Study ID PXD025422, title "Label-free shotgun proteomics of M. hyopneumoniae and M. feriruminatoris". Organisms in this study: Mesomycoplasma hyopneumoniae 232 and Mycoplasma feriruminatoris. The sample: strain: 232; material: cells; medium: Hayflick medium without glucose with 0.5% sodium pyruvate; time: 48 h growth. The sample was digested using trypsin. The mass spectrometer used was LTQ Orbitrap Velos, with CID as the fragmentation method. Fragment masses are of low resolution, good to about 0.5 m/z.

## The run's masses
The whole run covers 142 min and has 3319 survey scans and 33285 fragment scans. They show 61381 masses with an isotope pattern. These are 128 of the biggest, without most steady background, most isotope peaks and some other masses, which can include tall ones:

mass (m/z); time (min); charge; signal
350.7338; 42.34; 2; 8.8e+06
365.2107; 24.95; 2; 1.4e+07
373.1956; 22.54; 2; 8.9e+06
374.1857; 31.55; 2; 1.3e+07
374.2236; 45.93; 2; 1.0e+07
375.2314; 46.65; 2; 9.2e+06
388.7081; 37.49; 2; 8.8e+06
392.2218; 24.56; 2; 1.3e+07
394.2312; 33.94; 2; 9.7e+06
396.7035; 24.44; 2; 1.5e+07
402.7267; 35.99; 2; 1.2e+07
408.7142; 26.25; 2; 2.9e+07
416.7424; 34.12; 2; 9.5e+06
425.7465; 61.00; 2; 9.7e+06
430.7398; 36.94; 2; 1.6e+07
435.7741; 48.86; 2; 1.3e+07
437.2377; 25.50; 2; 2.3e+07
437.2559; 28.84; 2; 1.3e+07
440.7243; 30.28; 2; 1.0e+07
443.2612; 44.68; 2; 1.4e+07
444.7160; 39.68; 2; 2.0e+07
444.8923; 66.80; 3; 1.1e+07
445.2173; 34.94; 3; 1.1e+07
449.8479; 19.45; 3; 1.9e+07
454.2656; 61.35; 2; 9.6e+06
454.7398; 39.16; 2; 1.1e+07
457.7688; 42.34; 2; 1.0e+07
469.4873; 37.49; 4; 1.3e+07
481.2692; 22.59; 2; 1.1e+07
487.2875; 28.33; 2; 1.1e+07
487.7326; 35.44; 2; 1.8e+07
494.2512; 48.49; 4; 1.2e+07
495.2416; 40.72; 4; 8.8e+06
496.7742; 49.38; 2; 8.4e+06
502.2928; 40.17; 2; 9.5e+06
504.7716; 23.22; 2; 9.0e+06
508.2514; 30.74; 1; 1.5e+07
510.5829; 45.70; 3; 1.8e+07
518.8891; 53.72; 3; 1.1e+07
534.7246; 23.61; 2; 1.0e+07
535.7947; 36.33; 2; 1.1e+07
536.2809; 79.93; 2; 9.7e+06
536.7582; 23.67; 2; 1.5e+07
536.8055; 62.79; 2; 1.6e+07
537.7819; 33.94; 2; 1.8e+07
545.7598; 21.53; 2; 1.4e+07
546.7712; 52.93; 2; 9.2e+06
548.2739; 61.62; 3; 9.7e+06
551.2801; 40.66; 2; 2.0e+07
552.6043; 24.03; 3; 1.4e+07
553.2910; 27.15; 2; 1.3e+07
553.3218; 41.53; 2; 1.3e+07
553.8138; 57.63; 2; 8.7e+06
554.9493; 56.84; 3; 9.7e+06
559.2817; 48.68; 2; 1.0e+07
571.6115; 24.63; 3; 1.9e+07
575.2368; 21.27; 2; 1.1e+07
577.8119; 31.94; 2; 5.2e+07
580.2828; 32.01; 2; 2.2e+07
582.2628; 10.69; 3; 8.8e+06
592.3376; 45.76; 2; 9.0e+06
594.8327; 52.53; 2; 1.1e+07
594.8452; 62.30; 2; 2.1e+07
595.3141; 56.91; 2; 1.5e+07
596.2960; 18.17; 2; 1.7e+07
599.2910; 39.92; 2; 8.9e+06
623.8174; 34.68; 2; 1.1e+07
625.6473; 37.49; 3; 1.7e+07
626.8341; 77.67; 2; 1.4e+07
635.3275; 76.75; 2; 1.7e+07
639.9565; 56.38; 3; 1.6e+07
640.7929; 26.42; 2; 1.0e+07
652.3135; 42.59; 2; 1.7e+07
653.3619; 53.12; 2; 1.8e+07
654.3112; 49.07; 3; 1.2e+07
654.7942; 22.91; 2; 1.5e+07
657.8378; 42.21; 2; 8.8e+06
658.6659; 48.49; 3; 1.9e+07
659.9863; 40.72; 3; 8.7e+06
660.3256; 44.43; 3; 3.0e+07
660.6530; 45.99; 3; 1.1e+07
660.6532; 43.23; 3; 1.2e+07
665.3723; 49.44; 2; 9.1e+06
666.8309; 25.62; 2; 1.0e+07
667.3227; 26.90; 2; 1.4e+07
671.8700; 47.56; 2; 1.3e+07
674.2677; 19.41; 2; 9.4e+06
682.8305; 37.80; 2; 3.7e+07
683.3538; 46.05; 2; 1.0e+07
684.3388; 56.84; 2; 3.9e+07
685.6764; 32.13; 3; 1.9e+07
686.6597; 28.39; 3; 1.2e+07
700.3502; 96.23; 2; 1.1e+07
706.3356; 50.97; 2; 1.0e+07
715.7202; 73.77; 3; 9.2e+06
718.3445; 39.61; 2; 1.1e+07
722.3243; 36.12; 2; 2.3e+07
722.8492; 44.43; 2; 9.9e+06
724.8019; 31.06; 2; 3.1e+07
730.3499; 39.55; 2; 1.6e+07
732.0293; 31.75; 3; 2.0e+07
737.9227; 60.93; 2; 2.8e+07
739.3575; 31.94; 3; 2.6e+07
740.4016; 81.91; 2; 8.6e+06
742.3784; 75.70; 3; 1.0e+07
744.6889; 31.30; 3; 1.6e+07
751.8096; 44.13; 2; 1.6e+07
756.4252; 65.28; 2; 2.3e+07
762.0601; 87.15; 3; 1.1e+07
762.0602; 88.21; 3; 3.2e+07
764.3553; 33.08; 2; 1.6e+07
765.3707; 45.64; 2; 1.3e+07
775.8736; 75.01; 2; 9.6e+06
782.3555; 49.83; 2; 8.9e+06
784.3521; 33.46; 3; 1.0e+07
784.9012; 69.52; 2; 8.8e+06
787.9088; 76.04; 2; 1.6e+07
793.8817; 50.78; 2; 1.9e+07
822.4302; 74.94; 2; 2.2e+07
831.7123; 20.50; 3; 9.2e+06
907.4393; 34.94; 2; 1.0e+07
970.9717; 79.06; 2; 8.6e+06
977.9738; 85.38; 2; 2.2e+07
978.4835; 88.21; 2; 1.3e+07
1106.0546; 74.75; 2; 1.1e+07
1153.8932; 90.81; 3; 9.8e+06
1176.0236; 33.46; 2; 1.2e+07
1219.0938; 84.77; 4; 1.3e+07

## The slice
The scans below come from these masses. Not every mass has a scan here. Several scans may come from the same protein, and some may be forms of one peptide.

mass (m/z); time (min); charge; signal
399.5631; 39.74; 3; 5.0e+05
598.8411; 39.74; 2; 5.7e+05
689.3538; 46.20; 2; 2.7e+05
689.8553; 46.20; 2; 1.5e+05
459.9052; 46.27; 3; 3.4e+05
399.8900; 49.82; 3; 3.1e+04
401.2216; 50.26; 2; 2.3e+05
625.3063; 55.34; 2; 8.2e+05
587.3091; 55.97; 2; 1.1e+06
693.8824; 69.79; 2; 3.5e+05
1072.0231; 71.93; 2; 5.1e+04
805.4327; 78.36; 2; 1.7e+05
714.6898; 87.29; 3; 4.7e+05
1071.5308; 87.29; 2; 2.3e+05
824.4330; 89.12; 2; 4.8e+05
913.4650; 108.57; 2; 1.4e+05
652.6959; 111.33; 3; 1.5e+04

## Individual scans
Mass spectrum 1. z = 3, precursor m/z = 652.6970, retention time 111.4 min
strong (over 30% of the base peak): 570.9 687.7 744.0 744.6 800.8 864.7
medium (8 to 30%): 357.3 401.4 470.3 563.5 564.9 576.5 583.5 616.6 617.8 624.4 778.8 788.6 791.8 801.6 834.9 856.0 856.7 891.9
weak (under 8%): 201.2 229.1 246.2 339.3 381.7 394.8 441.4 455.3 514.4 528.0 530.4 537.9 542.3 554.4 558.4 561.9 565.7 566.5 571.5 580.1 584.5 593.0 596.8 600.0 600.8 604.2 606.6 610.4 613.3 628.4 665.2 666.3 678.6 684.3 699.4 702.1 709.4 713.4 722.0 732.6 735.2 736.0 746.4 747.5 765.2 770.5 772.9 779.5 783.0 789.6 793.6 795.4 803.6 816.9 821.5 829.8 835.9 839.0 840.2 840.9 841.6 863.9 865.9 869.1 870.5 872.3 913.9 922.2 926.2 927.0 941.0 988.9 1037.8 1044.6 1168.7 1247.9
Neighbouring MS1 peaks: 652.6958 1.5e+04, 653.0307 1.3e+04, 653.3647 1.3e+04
Top hit: DIQILTFHSLC(+57.02)NLILR
Match confidence: almost certain, 99%
Source protein: DNA 3'-5' helicase (pcrA, Q600N7, Mesomycoplasma hyopneumoniae)
Interpreted peaks: b2 (229.1); b3-H2O (339.3); b3 (357.3); y3 (401.4); b4 (470.3); y4 (514.4); y9^2 (563.5); b5 (583.5); b5 iso1 (584.5); y5-H2O (610.4); y11^2 (687.7); b12^2 (722.0); y12^2 (744.0); b13^2 (778.8); y6 (788.6); y6 iso1 (789.6); y13^2 (800.8); b14^2 (834.9); y14^2 (864.7); b15^2 (891.9); b10 (1168.7)

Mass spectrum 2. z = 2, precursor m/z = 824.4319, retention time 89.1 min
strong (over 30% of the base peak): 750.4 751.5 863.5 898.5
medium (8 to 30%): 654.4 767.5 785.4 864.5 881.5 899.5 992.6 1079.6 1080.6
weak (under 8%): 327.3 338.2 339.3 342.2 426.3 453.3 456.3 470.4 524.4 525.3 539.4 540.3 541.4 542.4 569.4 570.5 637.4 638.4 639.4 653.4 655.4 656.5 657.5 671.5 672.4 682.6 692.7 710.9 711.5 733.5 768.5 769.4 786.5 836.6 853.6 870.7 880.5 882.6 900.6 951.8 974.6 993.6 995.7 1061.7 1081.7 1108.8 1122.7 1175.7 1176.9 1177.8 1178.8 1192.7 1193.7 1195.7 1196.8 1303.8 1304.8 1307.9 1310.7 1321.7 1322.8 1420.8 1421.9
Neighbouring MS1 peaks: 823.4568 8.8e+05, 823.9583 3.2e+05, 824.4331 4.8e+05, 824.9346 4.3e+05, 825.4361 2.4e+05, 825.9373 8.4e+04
Top hit: NIVELSEIPLSDYR
Match confidence: almost certain, 99%
Source protein: DNA 3'-5' helicase (pcrA, Q600N7, Mesomycoplasma hyopneumoniae)
Interpreted peaks: y2 (338.2); b4 (456.3); b5 (569.4); b5 iso1 (570.5); b6-H2O (638.4); y5 (653.4); b6 (656.5); b6 iso1 (657.5); y12^2 (710.9); y6 (750.4); y6 iso1 (751.5); b7-H2O or y13^2 (767.5); b7 (785.4); b7 iso1 (786.5); y7 (863.5); y7 iso1 (864.5); b8-H2O (880.5); b8-NH3 (881.5); b8-NH3 iso1 (882.6); b8 (898.5); b8 iso1 (899.5); y8 (992.6); y8 iso1 (993.6); y9 (1079.6); y9 iso1 (1080.6); b11-H2O (1177.8); b11-H2O iso1 (1178.8); y10 (1192.7); y11 (1321.7); y11 iso1 (1322.8); y12 (1420.8); y12 iso1 (1421.9)

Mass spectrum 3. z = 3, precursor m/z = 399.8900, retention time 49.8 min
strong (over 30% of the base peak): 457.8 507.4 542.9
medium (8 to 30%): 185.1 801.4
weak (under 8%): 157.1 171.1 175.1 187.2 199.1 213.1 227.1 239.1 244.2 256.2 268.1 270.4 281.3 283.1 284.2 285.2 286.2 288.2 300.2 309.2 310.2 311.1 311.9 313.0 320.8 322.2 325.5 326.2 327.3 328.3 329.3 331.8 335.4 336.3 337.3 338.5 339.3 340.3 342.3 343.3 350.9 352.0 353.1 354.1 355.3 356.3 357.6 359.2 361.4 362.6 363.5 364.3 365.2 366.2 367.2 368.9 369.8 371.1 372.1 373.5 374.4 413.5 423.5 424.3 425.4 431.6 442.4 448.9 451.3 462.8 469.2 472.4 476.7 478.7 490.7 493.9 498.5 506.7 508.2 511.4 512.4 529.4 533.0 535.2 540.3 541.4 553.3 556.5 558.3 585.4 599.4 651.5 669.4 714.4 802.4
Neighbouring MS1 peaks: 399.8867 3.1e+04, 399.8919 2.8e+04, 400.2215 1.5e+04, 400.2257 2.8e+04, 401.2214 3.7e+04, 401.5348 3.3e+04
Top hit: IAVISN(+0.98)SSHLR
Match confidence: almost certain, 98%
Source protein: DNA 3'-5' helicase (pcrA, Q600N7, Mesomycoplasma hyopneumoniae)
Interpreted peaks: b2 (185.1); b3 (284.2); y8^2 (457.8); y9^2 (507.4); y10^2 (542.9); y6 (714.4); y7 (801.4); y7 iso1 (802.4)

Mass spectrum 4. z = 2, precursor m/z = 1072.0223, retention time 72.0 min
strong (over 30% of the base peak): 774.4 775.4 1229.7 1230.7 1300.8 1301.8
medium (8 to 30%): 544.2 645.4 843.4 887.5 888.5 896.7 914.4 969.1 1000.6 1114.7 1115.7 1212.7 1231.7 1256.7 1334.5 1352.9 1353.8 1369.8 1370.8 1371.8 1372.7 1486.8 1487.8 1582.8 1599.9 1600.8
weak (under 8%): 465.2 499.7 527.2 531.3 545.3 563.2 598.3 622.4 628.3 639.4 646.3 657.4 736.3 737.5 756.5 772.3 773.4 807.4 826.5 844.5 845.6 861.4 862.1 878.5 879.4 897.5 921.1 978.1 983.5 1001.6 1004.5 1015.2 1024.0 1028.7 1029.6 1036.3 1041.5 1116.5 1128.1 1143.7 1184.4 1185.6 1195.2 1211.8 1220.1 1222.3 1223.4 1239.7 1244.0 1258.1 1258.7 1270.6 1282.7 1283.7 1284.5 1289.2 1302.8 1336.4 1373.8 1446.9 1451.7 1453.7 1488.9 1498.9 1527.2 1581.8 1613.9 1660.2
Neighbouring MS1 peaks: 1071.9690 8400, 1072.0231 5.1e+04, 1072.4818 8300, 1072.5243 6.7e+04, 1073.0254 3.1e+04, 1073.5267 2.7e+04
Top hit: STQNILDAAN(+0.98)NLIENNQNR
Match confidence: highly likely, 85%
Other contenders: STQNILDAANN(+0.98)LIENNQNR - less likely, 10%
The fragments leave the site open.
Source protein: DNA 3'-5' helicase (pcrA, Q600N7, Mesomycoplasma hyopneumoniae)
Interpreted peaks (top candidate): y4 (531.3); b6-H2O (639.4); y5 (645.4); y5 iso1 (646.3); b6 (657.4); y6-H2O (756.5); y6 (774.4); y6 iso1 (775.4); b8-NH3 (826.5); b8 (843.4); b8 iso1 (844.5); y7 (887.5); y7 iso1 (888.5); b9-NH3 (897.5); b9 or y16^2 (914.4); y17-H2O^2 (969.1); y8 (1000.6); b10 (1029.6); y9 (1114.7); y9 iso1 (1115.7); b11 (1143.7); y10-H2O (1211.8); y10-NH3 (1212.7); y10 (1229.7); y10 iso1 (1230.7); b12-NH3 (1239.7); b12 (1256.7); y11-H2O (1282.7); y11-NH3 (1283.7); y11 (1300.8); y11 iso1 (1301.8); y12-H2O (1353.8); b13 (1369.8); b13 iso1 (1370.8); y12 (1371.8); y12 iso1 (1372.7); y13 (1486.8); y13 iso1 (1487.8); b14 (1498.9); y14-H2O (1581.8); y14-NH3 (1582.8); y14 (1599.9)

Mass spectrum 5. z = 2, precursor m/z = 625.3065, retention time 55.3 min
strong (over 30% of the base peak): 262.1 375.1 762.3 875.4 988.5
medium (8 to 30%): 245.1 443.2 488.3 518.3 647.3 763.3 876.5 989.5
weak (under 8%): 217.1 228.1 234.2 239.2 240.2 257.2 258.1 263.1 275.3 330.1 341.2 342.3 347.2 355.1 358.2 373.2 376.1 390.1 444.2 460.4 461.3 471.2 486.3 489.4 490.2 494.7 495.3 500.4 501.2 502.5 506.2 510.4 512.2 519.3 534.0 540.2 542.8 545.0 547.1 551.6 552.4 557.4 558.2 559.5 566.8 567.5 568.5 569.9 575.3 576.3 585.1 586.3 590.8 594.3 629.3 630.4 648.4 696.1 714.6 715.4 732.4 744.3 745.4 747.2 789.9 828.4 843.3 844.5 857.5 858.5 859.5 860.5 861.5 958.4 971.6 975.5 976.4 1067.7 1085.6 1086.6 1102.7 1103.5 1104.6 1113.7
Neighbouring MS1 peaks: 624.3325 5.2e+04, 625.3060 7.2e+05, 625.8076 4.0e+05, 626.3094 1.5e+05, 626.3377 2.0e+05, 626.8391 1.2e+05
Top hit: FNIIDEQDQK
Match confidence: almost certain, 99%
Source protein: DNA 3'-5' helicase (pcrA, Q600N7, Mesomycoplasma hyopneumoniae)
Interpreted peaks: a2 (234.2); b2-NH3 (245.1); y2-NH3 (258.1); b2 (262.1); y2 (275.3); a3 (347.2); b3-NH3 (358.2); b3 (375.1); b3 iso1 (376.1); y3 (390.1); a4 (460.4); b4-NH3 (471.2); b4 (488.3); b4 iso1 (489.4); y4-NH3 (501.2); y4 (518.3); y4 iso1 (519.3); y5 (647.3); y5 iso1 (648.4); b6-NH3 (715.4); b6 (732.4); y6-H2O (744.3); y6-NH3 (745.4); y6 (762.3); y6 iso1 (763.3); y7-H2O (857.5); b7 (860.5); y7 (875.4); y7 iso1 (876.5); b8 (975.5); b8 iso1 (976.4); y8 (988.5); y8 iso1 (989.5); y9 (1102.7); b9 (1103.5); b9 iso1 (1104.6)

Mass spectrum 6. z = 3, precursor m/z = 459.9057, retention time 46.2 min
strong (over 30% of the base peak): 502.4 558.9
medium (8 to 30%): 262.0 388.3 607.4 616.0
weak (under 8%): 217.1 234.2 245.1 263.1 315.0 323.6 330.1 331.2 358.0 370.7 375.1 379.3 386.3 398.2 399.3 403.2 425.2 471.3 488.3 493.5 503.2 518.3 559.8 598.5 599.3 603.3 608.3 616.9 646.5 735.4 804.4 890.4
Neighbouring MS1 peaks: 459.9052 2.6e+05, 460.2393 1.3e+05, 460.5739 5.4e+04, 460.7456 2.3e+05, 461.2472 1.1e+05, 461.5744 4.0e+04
Compared with scan 5, this peptide measures about 128.10 Da heavier. The peaks in common include that scan's b2 and b3. Shifted by that mass: that scan's y2 to 403.2 (y3 here), y3 to 518.3 (y4 here), y6 to 890.4 (y7 here).
Top hit: FNIIDEQDQKK
Match confidence: almost certain, 99%
Source protein: DNA 3'-5' helicase (pcrA, Q600N7, Mesomycoplasma hyopneumoniae)
Interpreted peaks: b2-NH3 (245.1); b2 (262.0); b3 (375.1); y6-H2O^2 (379.3); y6^2 (388.3); y3 (403.2); y8^2 (502.4); y4 (518.3); y9^2 (558.9); b5 (603.3); b10-H2O^2 or y10-NH3^2 (607.4); y10^2 (616.0); y7 (890.4)

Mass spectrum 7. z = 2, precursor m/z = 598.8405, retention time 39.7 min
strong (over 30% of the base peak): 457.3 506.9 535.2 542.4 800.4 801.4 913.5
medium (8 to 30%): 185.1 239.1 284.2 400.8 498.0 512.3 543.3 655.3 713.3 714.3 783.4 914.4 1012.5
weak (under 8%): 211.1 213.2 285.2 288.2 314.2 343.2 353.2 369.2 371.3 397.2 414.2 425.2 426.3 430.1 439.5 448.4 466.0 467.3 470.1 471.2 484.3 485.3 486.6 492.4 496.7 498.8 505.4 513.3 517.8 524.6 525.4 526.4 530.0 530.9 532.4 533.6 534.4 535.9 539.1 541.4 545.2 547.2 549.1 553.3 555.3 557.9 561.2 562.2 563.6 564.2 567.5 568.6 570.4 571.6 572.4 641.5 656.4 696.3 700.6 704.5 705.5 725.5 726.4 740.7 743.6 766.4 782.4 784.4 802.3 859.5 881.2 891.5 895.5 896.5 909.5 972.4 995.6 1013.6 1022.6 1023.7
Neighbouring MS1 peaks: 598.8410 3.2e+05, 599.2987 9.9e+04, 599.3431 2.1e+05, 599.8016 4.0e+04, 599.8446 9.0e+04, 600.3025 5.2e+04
Against scan 3, this peptide measures about 0.98 Da lighter. Recurring here: scan 3's b2, b3 and y10^2.
Top hit: IAVISNSSHLR
Match confidence: almost certain, 99%
Source protein: DNA 3'-5' helicase (pcrA, Q600N7, Mesomycoplasma hyopneumoniae)
Interpreted peaks: b2 (185.1); b3 (284.2); y2 (288.2); a4 (369.2); y7^2 (400.8); y3 (425.2); y3 iso1 (426.3); y8^2 (457.3); b5 (484.3); y9-H2O^2 (498.0); y9^2 (506.9); y4 (512.3); y4 iso1 (513.3); y10^2 (542.4); a6 (570.4); y6-NH3 (696.3); y6 (713.3); y6 iso1 (714.3); y7-H2O (782.4); y7-NH3 (783.4); y7 (800.4); y7 iso1 (801.4); b9-H2O (891.5); b9 (909.5); y8 (913.5); y8 iso1 (914.4); y9 (1012.5); y9 iso1 (1013.6); b10 (1022.6); b10 iso1 (1023.7)

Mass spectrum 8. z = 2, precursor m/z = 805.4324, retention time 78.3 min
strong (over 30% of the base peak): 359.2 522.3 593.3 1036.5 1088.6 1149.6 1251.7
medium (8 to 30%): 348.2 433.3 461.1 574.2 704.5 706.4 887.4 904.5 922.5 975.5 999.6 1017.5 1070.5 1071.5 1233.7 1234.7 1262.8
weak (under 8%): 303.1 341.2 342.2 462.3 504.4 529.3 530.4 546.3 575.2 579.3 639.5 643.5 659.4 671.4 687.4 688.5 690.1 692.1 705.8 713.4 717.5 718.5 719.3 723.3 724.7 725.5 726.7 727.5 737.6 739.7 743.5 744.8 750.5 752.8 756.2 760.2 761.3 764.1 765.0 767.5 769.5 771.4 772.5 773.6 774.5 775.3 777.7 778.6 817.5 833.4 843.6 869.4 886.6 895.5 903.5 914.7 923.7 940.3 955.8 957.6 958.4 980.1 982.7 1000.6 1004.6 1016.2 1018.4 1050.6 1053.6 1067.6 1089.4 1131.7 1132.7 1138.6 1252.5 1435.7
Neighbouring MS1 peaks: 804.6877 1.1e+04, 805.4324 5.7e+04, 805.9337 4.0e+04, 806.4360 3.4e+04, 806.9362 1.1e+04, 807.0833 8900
Top hit: IAYIINESLAYPSR
Match confidence: almost certain, 99%
Source protein: DNA 3'-5' helicase (pcrA, Q600N7, Mesomycoplasma hyopneumoniae)
Interpreted peaks: y3-H2O (341.2); b3 (348.2); y3 (359.2); a4 (433.3); b4 (461.1); b4 iso1 (462.3); y4 (522.3); a5 (546.3); b5 (574.2); y5 (593.3); b6-NH3 (671.4); y12-H2O^2 (704.5); y6 (706.4); b7 (817.5); b8-NH3 (887.4); b8 (904.5); y8 (922.5); y8 iso1 (923.7); b9-H2O (999.6); b9 (1017.5); y9 (1036.5); b10-H2O (1070.5); b10-NH3 (1071.5); b10 (1088.6); b10 iso1 (1089.4); y10 (1149.6); b11-H2O (1233.7); b11-NH3 (1234.7); b11 (1251.7); b11 iso1 (1252.5); y11 (1262.8); b13 (1435.7)

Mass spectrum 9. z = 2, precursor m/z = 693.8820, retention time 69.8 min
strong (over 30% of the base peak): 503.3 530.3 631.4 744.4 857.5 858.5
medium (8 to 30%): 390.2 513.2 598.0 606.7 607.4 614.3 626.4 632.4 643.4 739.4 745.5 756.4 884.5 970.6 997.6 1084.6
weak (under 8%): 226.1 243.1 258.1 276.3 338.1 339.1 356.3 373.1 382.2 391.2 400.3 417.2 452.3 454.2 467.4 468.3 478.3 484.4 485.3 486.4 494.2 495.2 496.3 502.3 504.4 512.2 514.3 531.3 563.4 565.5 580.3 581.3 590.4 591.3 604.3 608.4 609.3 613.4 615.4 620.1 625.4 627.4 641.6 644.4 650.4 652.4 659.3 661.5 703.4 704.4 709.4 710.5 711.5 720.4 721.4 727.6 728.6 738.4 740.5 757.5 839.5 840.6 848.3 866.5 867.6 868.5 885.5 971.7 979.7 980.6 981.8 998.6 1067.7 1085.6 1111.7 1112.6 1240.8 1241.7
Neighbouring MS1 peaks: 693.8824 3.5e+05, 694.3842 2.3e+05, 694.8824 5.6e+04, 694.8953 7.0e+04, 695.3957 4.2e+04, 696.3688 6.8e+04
Top hit: SSQNILLQLNEK
Match confidence: almost certain, 99%
Source protein: DNA 3'-5' helicase (pcrA, Q600N7, Mesomycoplasma hyopneumoniae)
Interpreted peaks: y2-H2O (258.1); y2 (276.3); y3 (390.2); y3 iso1 (391.2); b4-NH3 (400.3); b4 (417.2); y4-H2O (485.3); a5 (502.3); y4 (503.3); y4 iso1 (504.4); b5-H2O (512.2); b5-NH3 (513.2); b5-NH3 iso1 (514.3); b5 (530.3); b5 iso1 (531.3); y10-H2O^2 (598.0); y10^2 (606.7); y5-H2O (613.4); y5-NH3 (614.3); b6-H2O (625.4); b6-NH3 (626.4); b6-NH3 iso1 (627.4); y5 (631.4); y5 iso1 (632.4); b6 (643.4); b6 iso1 (644.4); b7-H2O (738.4); b7-NH3 (739.4); b7-NH3 iso1 (740.5); y6 (744.4); y6 iso1 (745.5); b7 (756.4); b7 iso1 (757.5); y7-NH3 (840.6); y7 (857.5); y7 iso1 (858.5); b8-H2O (866.5); b8 (884.5); b8 iso1 (885.5); y8 (970.6); y8 iso1 (971.7); b9-NH3 (980.6); b9-NH3 iso1 (981.8); b9 (997.6); b9 iso1 (998.6); y9 (1084.6); y9 iso1 (1085.6); b10 (1111.7); b10 iso1 (1112.6); b11 (1240.8); b11 iso1 (1241.7)

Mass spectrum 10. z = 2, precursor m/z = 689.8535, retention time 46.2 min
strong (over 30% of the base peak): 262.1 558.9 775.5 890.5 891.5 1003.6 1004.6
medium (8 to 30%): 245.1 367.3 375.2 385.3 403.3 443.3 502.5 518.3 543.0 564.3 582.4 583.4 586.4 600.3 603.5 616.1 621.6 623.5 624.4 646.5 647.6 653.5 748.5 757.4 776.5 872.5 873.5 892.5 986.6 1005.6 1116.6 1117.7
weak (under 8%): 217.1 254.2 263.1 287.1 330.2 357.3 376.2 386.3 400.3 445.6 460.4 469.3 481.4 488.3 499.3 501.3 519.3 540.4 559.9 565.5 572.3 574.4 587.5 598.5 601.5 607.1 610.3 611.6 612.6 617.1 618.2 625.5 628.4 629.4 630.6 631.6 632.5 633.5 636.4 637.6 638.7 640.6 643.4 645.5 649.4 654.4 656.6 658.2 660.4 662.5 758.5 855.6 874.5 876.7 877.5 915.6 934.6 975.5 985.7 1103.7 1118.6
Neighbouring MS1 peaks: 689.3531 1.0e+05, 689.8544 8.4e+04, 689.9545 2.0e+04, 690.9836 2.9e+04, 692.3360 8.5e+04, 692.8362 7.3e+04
Top hit: FNIIDEQDQKK via the M+1 peak
Match confidence: almost certain, 99%
Source protein: DNA 3'-5' helicase (pcrA, Q600N7, Mesomycoplasma hyopneumoniae)
Interpreted peaks: b2-NH3 (245.1); b2 (262.1); b3-H2O (357.3); b3 (375.2); b3 iso1 (376.2); y3-H2O (385.3); y3 (403.3); a4 (460.4); b4 (488.3); y4-NH3 (501.3); y8^2 (502.5); y4 (518.3); y9^2 (558.9); b5-NH3 (586.4); b5 (603.5); y10^2 (616.1); y5-H2O (628.4); y5-NH3 (629.4); y5 (646.5); y5 iso1 (647.6); y6-H2O (757.4); y6 (775.5); y6 iso1 (776.5); y7-H2O (872.5); y7 (890.5); y7 iso1 (891.5); b8 (975.5); y8-NH3 (986.6); y8 (1003.6); y8 iso1 (1004.6); b9 (1103.7); y9 (1116.6); y9 iso1 (1117.7)

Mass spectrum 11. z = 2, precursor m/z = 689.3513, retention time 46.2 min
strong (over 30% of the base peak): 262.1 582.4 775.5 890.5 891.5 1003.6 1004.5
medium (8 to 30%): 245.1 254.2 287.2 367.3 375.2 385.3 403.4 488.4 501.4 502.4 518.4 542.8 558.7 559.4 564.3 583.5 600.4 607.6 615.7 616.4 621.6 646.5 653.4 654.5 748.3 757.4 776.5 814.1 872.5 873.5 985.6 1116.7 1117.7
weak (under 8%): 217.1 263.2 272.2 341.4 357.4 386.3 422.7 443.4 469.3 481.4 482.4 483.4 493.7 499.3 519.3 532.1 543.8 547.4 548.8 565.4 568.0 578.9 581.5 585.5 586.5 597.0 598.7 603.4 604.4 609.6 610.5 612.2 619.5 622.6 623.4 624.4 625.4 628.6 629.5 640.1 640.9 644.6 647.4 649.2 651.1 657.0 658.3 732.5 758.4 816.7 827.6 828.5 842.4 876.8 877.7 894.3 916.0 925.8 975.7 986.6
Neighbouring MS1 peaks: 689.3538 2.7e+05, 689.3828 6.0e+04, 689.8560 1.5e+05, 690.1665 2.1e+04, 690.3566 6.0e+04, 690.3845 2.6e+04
The same neutral mass as scan 6, in a different charge state and at about the same time. Recurring here: scan 6's b2, b3, b5, y3, y4, y7 and y8^2.
Top hit: FNIIDEQDQKK
Match confidence: almost certain, 99%
Source protein: DNA 3'-5' helicase (pcrA, Q600N7, Mesomycoplasma hyopneumoniae)
Interpreted peaks: b2-NH3 (245.1); b2 (262.1); b3 (375.2); y3-H2O (385.3); y3 (403.4); b4 (488.4); y4-NH3 (501.4); y8^2 (502.4); y4 (518.4); b5-H2O (585.5); b5 (603.4); y5-NH3 (629.5); y5 (646.5); y5 iso1 (647.4); b6 (732.5); y6-H2O (757.4); y6 (775.5); y6 iso1 (776.5); b7-H2O (842.4); y7-H2O (872.5); y7 (890.5); y7 iso1 (891.5); y8 (1003.6); y8 iso1 (1004.5); y9 (1116.7); y9 iso1 (1117.7)

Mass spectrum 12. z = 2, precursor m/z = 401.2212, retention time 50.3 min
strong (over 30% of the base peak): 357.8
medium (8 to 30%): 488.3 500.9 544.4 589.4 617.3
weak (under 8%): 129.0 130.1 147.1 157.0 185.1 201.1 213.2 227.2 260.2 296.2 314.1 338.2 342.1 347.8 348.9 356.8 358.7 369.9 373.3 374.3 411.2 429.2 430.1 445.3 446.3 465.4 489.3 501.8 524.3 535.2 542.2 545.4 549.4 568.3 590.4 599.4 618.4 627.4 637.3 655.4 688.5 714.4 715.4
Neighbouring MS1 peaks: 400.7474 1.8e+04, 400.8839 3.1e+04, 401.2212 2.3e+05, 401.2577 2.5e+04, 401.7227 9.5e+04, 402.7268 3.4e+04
Top hit: SPEDLLK
Match confidence: almost certain, 99%
Source protein: DNA 3'-5' helicase (pcrA, Q600N7, Mesomycoplasma hyopneumoniae)
Interpreted peaks: y1-NH3 (130.1); y1 (147.1); a2 (157.0); b2 (185.1); y2 (260.2); b3-H2O (296.2); y6^2 (357.8); y3 (373.3); y3 iso1 (374.3); b4 (429.2); b4 iso1 (430.1); y4 (488.3); y4 iso1 (489.3); b5-H2O (524.3); b5 (542.2); y5-H2O (599.4); y5 (617.3); y5 iso1 (618.4); b6-H2O (637.3); b6 (655.4); y6 (714.4); y6 iso1 (715.4)

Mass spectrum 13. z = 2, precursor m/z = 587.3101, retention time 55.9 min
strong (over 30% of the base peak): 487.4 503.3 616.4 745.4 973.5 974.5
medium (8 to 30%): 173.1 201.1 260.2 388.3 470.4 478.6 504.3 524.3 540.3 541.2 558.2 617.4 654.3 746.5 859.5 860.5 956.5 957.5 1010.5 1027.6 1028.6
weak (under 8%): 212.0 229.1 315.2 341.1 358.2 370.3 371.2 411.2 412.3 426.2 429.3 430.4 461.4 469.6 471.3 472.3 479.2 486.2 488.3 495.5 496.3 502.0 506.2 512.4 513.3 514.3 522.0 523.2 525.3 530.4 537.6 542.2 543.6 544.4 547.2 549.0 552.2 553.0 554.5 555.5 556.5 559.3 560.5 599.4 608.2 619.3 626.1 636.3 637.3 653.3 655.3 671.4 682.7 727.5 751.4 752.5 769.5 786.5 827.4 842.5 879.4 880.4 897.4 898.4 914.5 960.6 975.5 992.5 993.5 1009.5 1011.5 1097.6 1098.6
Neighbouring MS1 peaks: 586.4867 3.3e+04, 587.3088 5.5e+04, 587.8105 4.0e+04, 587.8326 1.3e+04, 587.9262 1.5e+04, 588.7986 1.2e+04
Top hit: SINNELDQIK
Match confidence: almost certain, 99%
Source protein: DNA 3'-5' helicase (pcrA, Q600N7, Mesomycoplasma hyopneumoniae)
Interpreted peaks: a2 (173.1); b2 (201.1); y2 (260.2); b3 (315.2); y3-H2O (370.3); y3-NH3 (371.2); y3 (388.3); b4-H2O (411.2); b4-NH3 (412.3); b4 (429.3); y4-NH3 (486.2); y8^2 (487.4); y4 (503.3); y4 iso1 (504.3); b5-H2O (540.3); b5-NH3 (541.2); b5-NH3 iso1 (542.2); b5 (558.2); b5 iso1 (559.3); y5-NH3 (599.4); y5 (616.4); y5 iso1 (617.4); b6-H2O (653.3); b6-NH3 (654.3); b6-NH3 iso1 (655.3); b6 (671.4); y6-H2O (727.5); y6 (745.4); y6 iso1 (746.5); b7 (786.5); y7-NH3 (842.5); y7 (859.5); y7 iso1 (860.5); b8-NH3 (897.4); b8-NH3 iso1 (898.4); b8 (914.5); y8-NH3 (956.5); y8-NH3 iso1 (957.5); y8 (973.5); y8 iso1 (974.5); b9-H2O (1009.5); b9-NH3 (1010.5); b9-NH3 iso1 (1011.5); b9 (1027.6); b9 iso1 (1028.6)

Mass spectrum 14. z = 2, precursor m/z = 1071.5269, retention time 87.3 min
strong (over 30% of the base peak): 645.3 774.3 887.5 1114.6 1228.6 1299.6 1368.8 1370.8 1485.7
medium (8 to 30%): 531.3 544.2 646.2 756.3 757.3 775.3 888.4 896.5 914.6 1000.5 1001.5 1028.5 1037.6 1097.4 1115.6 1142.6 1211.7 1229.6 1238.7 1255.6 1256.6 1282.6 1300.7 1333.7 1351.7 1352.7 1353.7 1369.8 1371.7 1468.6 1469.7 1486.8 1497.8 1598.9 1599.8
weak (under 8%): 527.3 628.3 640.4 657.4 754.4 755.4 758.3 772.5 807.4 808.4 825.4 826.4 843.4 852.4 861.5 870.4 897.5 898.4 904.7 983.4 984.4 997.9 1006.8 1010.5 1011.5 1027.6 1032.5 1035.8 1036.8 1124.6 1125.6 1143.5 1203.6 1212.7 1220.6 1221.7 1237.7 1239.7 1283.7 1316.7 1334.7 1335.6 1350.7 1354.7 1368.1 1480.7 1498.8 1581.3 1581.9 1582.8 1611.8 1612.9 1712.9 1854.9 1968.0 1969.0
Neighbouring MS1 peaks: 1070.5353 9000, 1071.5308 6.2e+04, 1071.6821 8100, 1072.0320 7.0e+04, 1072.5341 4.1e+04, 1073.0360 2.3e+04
Relative to scan 4, the neutral mass is about 0.99 Da lighter. The peaks in common include that scan's b6, b8, y4, y5, y6, y7, y8 and y9.
Top hit: STQNILDAANNLIENNQNR
Match confidence: almost certain, 99%
Source protein: DNA 3'-5' helicase (pcrA, Q600N7, Mesomycoplasma hyopneumoniae)
Interpreted peaks: b5-NH3 (527.3); y4 (531.3); b5 (544.2); y5-NH3 (628.3); b6-NH3 (640.4); y5 (645.3); y5 iso1 (646.2); b6 (657.4); b7-H2O (754.4); b7-NH3 (755.4); y6-H2O (756.3); y6-NH3 (757.3); y6-NH3 iso1 (758.3); b7 (772.5); y6 (774.3); y6 iso1 (775.3); b8-H2O (825.4); b8-NH3 (826.4); b8 (843.4); y7-NH3 (870.4); y7 (887.5); y7 iso1 (888.4); b9-H2O (896.5); b9 (914.6); y8 (1000.5); y8 iso1 (1001.5); b10-H2O (1010.5); b10 (1028.5); y9-NH3 (1097.4); y9 (1114.6); y9 iso1 (1115.6); b11-H2O (1124.6); b11-NH3 (1125.6); b11 (1142.6); b11 iso1 (1143.5); y10-NH3 (1211.7); y10-NH3 iso1 (1212.7); y10 (1228.6); y10 iso1 (1229.6); b12-H2O (1237.7); b12-NH3 (1238.7); b12-NH3 iso1 (1239.7); b12 (1255.6); b12 iso1 (1256.6); y11-NH3 (1282.6); y11-NH3 iso1 (1283.7); y11 (1299.6); y11 iso1 (1300.7); b13-H2O (1350.7); b13-NH3 (1351.7); b13 (1368.8); b13 iso1 (1369.8); y12 (1370.8); y12 iso1 (1371.7); y13-NH3 (1468.6); b14-NH3 (1480.7); y13 (1485.7); y13 iso1 (1486.8); b14 (1497.8); b14 iso1 (1498.8); y14 (1598.9); y14 iso1 (1599.8); b15 (1611.8); b15 iso1 (1612.9); b18 (1968.0); b18 iso1 (1969.0)

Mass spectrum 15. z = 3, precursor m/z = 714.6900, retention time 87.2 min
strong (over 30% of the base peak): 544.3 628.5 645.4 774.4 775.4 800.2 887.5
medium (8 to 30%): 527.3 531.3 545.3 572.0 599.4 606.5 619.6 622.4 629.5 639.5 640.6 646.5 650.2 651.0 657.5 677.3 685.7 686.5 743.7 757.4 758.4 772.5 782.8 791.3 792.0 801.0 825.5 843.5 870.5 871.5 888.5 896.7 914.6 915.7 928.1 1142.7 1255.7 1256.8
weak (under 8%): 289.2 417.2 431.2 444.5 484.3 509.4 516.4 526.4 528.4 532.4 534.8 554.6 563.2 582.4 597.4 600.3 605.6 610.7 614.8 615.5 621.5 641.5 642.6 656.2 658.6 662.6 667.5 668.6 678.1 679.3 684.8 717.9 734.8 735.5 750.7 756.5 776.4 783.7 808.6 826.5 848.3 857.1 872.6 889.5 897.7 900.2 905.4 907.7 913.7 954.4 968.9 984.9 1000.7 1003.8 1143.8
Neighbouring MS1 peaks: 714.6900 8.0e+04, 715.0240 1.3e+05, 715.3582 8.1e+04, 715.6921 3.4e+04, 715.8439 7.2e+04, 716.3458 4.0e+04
The same neutral mass as scan 14, at another charge and at about the same time. Shared peaks include scan 14's b9, b11, b12, y4, y5, y6, y7 and y8.
Top hit: STQNILDAANNLIENNQNR
Match confidence: almost certain, 99%
Source protein: DNA 3'-5' helicase (pcrA, Q600N7, Mesomycoplasma hyopneumoniae)
Interpreted peaks: y3 (417.2); b4 (431.2); b5-NH3 (527.3); b5-NH3 iso1 (528.4); y4 (531.3); y4 iso1 (532.4); b5 (544.3); b5 iso1 (545.3); b11^2 (572.0); b12-H2O^2 (619.6); b12^2 (628.5); b6-H2O (639.5); y5 (645.4); y5 iso1 (646.5); b6 (657.5); b6 iso1 (658.6); y13^2 (743.7); y6-NH3 (757.4); y6-NH3 iso1 (758.4); b7 (772.5); y6 (774.4); y6 iso1 (775.4); y14^2 (800.2); b8-H2O (825.5); b8 (843.5); y7-NH3 (870.5); y7-NH3 iso1 (871.5); y7 (887.5); y7 iso1 (888.5); y16^2 (913.7); b9 (914.6); y8 (1000.7); b11 (1142.7); b11 iso1 (1143.8); b12 (1255.7); b12 iso1 (1256.8)

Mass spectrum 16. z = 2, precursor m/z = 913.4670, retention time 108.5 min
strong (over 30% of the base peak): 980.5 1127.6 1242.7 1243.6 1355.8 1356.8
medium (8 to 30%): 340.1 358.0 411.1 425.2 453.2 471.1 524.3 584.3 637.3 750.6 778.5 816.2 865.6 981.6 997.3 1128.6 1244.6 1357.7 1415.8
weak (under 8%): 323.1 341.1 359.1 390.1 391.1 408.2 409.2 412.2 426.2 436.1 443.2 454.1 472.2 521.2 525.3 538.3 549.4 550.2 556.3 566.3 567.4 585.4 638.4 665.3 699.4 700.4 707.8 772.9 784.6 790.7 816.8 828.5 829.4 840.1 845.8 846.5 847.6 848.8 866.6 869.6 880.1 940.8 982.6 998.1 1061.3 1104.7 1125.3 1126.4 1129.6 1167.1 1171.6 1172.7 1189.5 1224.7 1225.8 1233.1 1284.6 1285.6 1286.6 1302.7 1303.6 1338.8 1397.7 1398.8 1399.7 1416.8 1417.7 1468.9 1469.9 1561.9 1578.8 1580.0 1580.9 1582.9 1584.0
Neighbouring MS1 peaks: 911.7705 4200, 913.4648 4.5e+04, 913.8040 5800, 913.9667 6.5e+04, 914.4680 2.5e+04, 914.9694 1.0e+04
Top hit: ENNIIDFDDLLLYTK
Match confidence: almost certain, 99%
Source protein: DNA 3'-5' helicase (pcrA, Q600N7, Mesomycoplasma hyopneumoniae)
Interpreted peaks: b3-H2O (340.1); b3 (358.0); y3 (411.1); y3 iso1 (412.2); a4 (443.2); b4-H2O (453.2); b4 (471.1); b4 iso1 (472.2); y4 (524.3); y4 iso1 (525.3); a5 (556.3); b5-H2O (566.3); b5 (584.3); b5 iso1 (585.4); y5 (637.3); y5 iso1 (638.4); b6 (699.4); b6 iso1 (700.4); y6 (750.6); b7-H2O (828.5); b7-NH3 (829.4); b7 (846.5); y7 (865.6); y7 iso1 (866.6); y8 (980.5); y8 iso1 (981.6); y9 (1127.6); y9 iso1 (1128.6); b10-H2O (1171.6); b10 (1189.5); y10-H2O (1224.7); y10 (1242.7); y10 iso1 (1243.6); b11-H2O (1284.6); b11-NH3 (1285.6); b11-NH3 iso1 (1286.6); b11 (1302.7); b11 iso1 (1303.6); y11 (1355.8); y11 iso1 (1356.8); b12-H2O (1397.7); b12-NH3 (1398.8); b12-NH3 iso1 (1399.7); b12 (1415.8); b12 iso1 (1416.8); y12 (1468.9); y12 iso1 (1469.9); b13 (1578.8); b13 iso1 (1580.0); y13 (1582.9); y13 iso1 (1584.0)

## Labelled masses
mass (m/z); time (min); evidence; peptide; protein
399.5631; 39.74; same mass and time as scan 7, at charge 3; IAVISNSSHLR; pcrA
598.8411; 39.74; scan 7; IAVISNSSHLR; pcrA
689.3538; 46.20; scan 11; FNIIDEQDQKK; pcrA
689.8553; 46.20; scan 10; FNIIDEQDQKK via the M+1 peak; pcrA
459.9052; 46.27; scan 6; FNIIDEQDQKK; pcrA
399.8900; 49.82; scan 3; IAVISN(+0.98)SSHLR; pcrA
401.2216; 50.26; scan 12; SPEDLLK; pcrA
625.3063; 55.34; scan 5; FNIIDEQDQK; pcrA
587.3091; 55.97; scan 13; SINNELDQIK; pcrA
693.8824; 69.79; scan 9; SSQNILLQLNEK; pcrA
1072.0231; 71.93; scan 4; STQNILDAAN(+0.98)NLIENNQNR (site uncertain); pcrA
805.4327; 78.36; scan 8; IAYIINESLAYPSR; pcrA
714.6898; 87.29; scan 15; STQNILDAANNLIENNQNR; pcrA
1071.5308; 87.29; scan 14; STQNILDAANNLIENNQNR; pcrA
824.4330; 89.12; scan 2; NIVELSEIPLSDYR; pcrA
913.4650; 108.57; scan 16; ENNIIDFDDLLLYTK; pcrA
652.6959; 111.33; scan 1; DIQILTFHSLC(+57.02)NLILR; pcrA

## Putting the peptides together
- Scans 1, 2, 3, 4, 5, 6, 7, 8, 9, 10, 11, 12, 13, 14, 15 and 16: 11 peptides of DNA 3'-5' helicase (pcrA, Q600N7, Mesomycoplasma hyopneumoniae). These scans cover residues 18-29, 32-42, 59-72, 100-115, 120-144, 183-199, 212-226 and 314-332 of its 769 residues.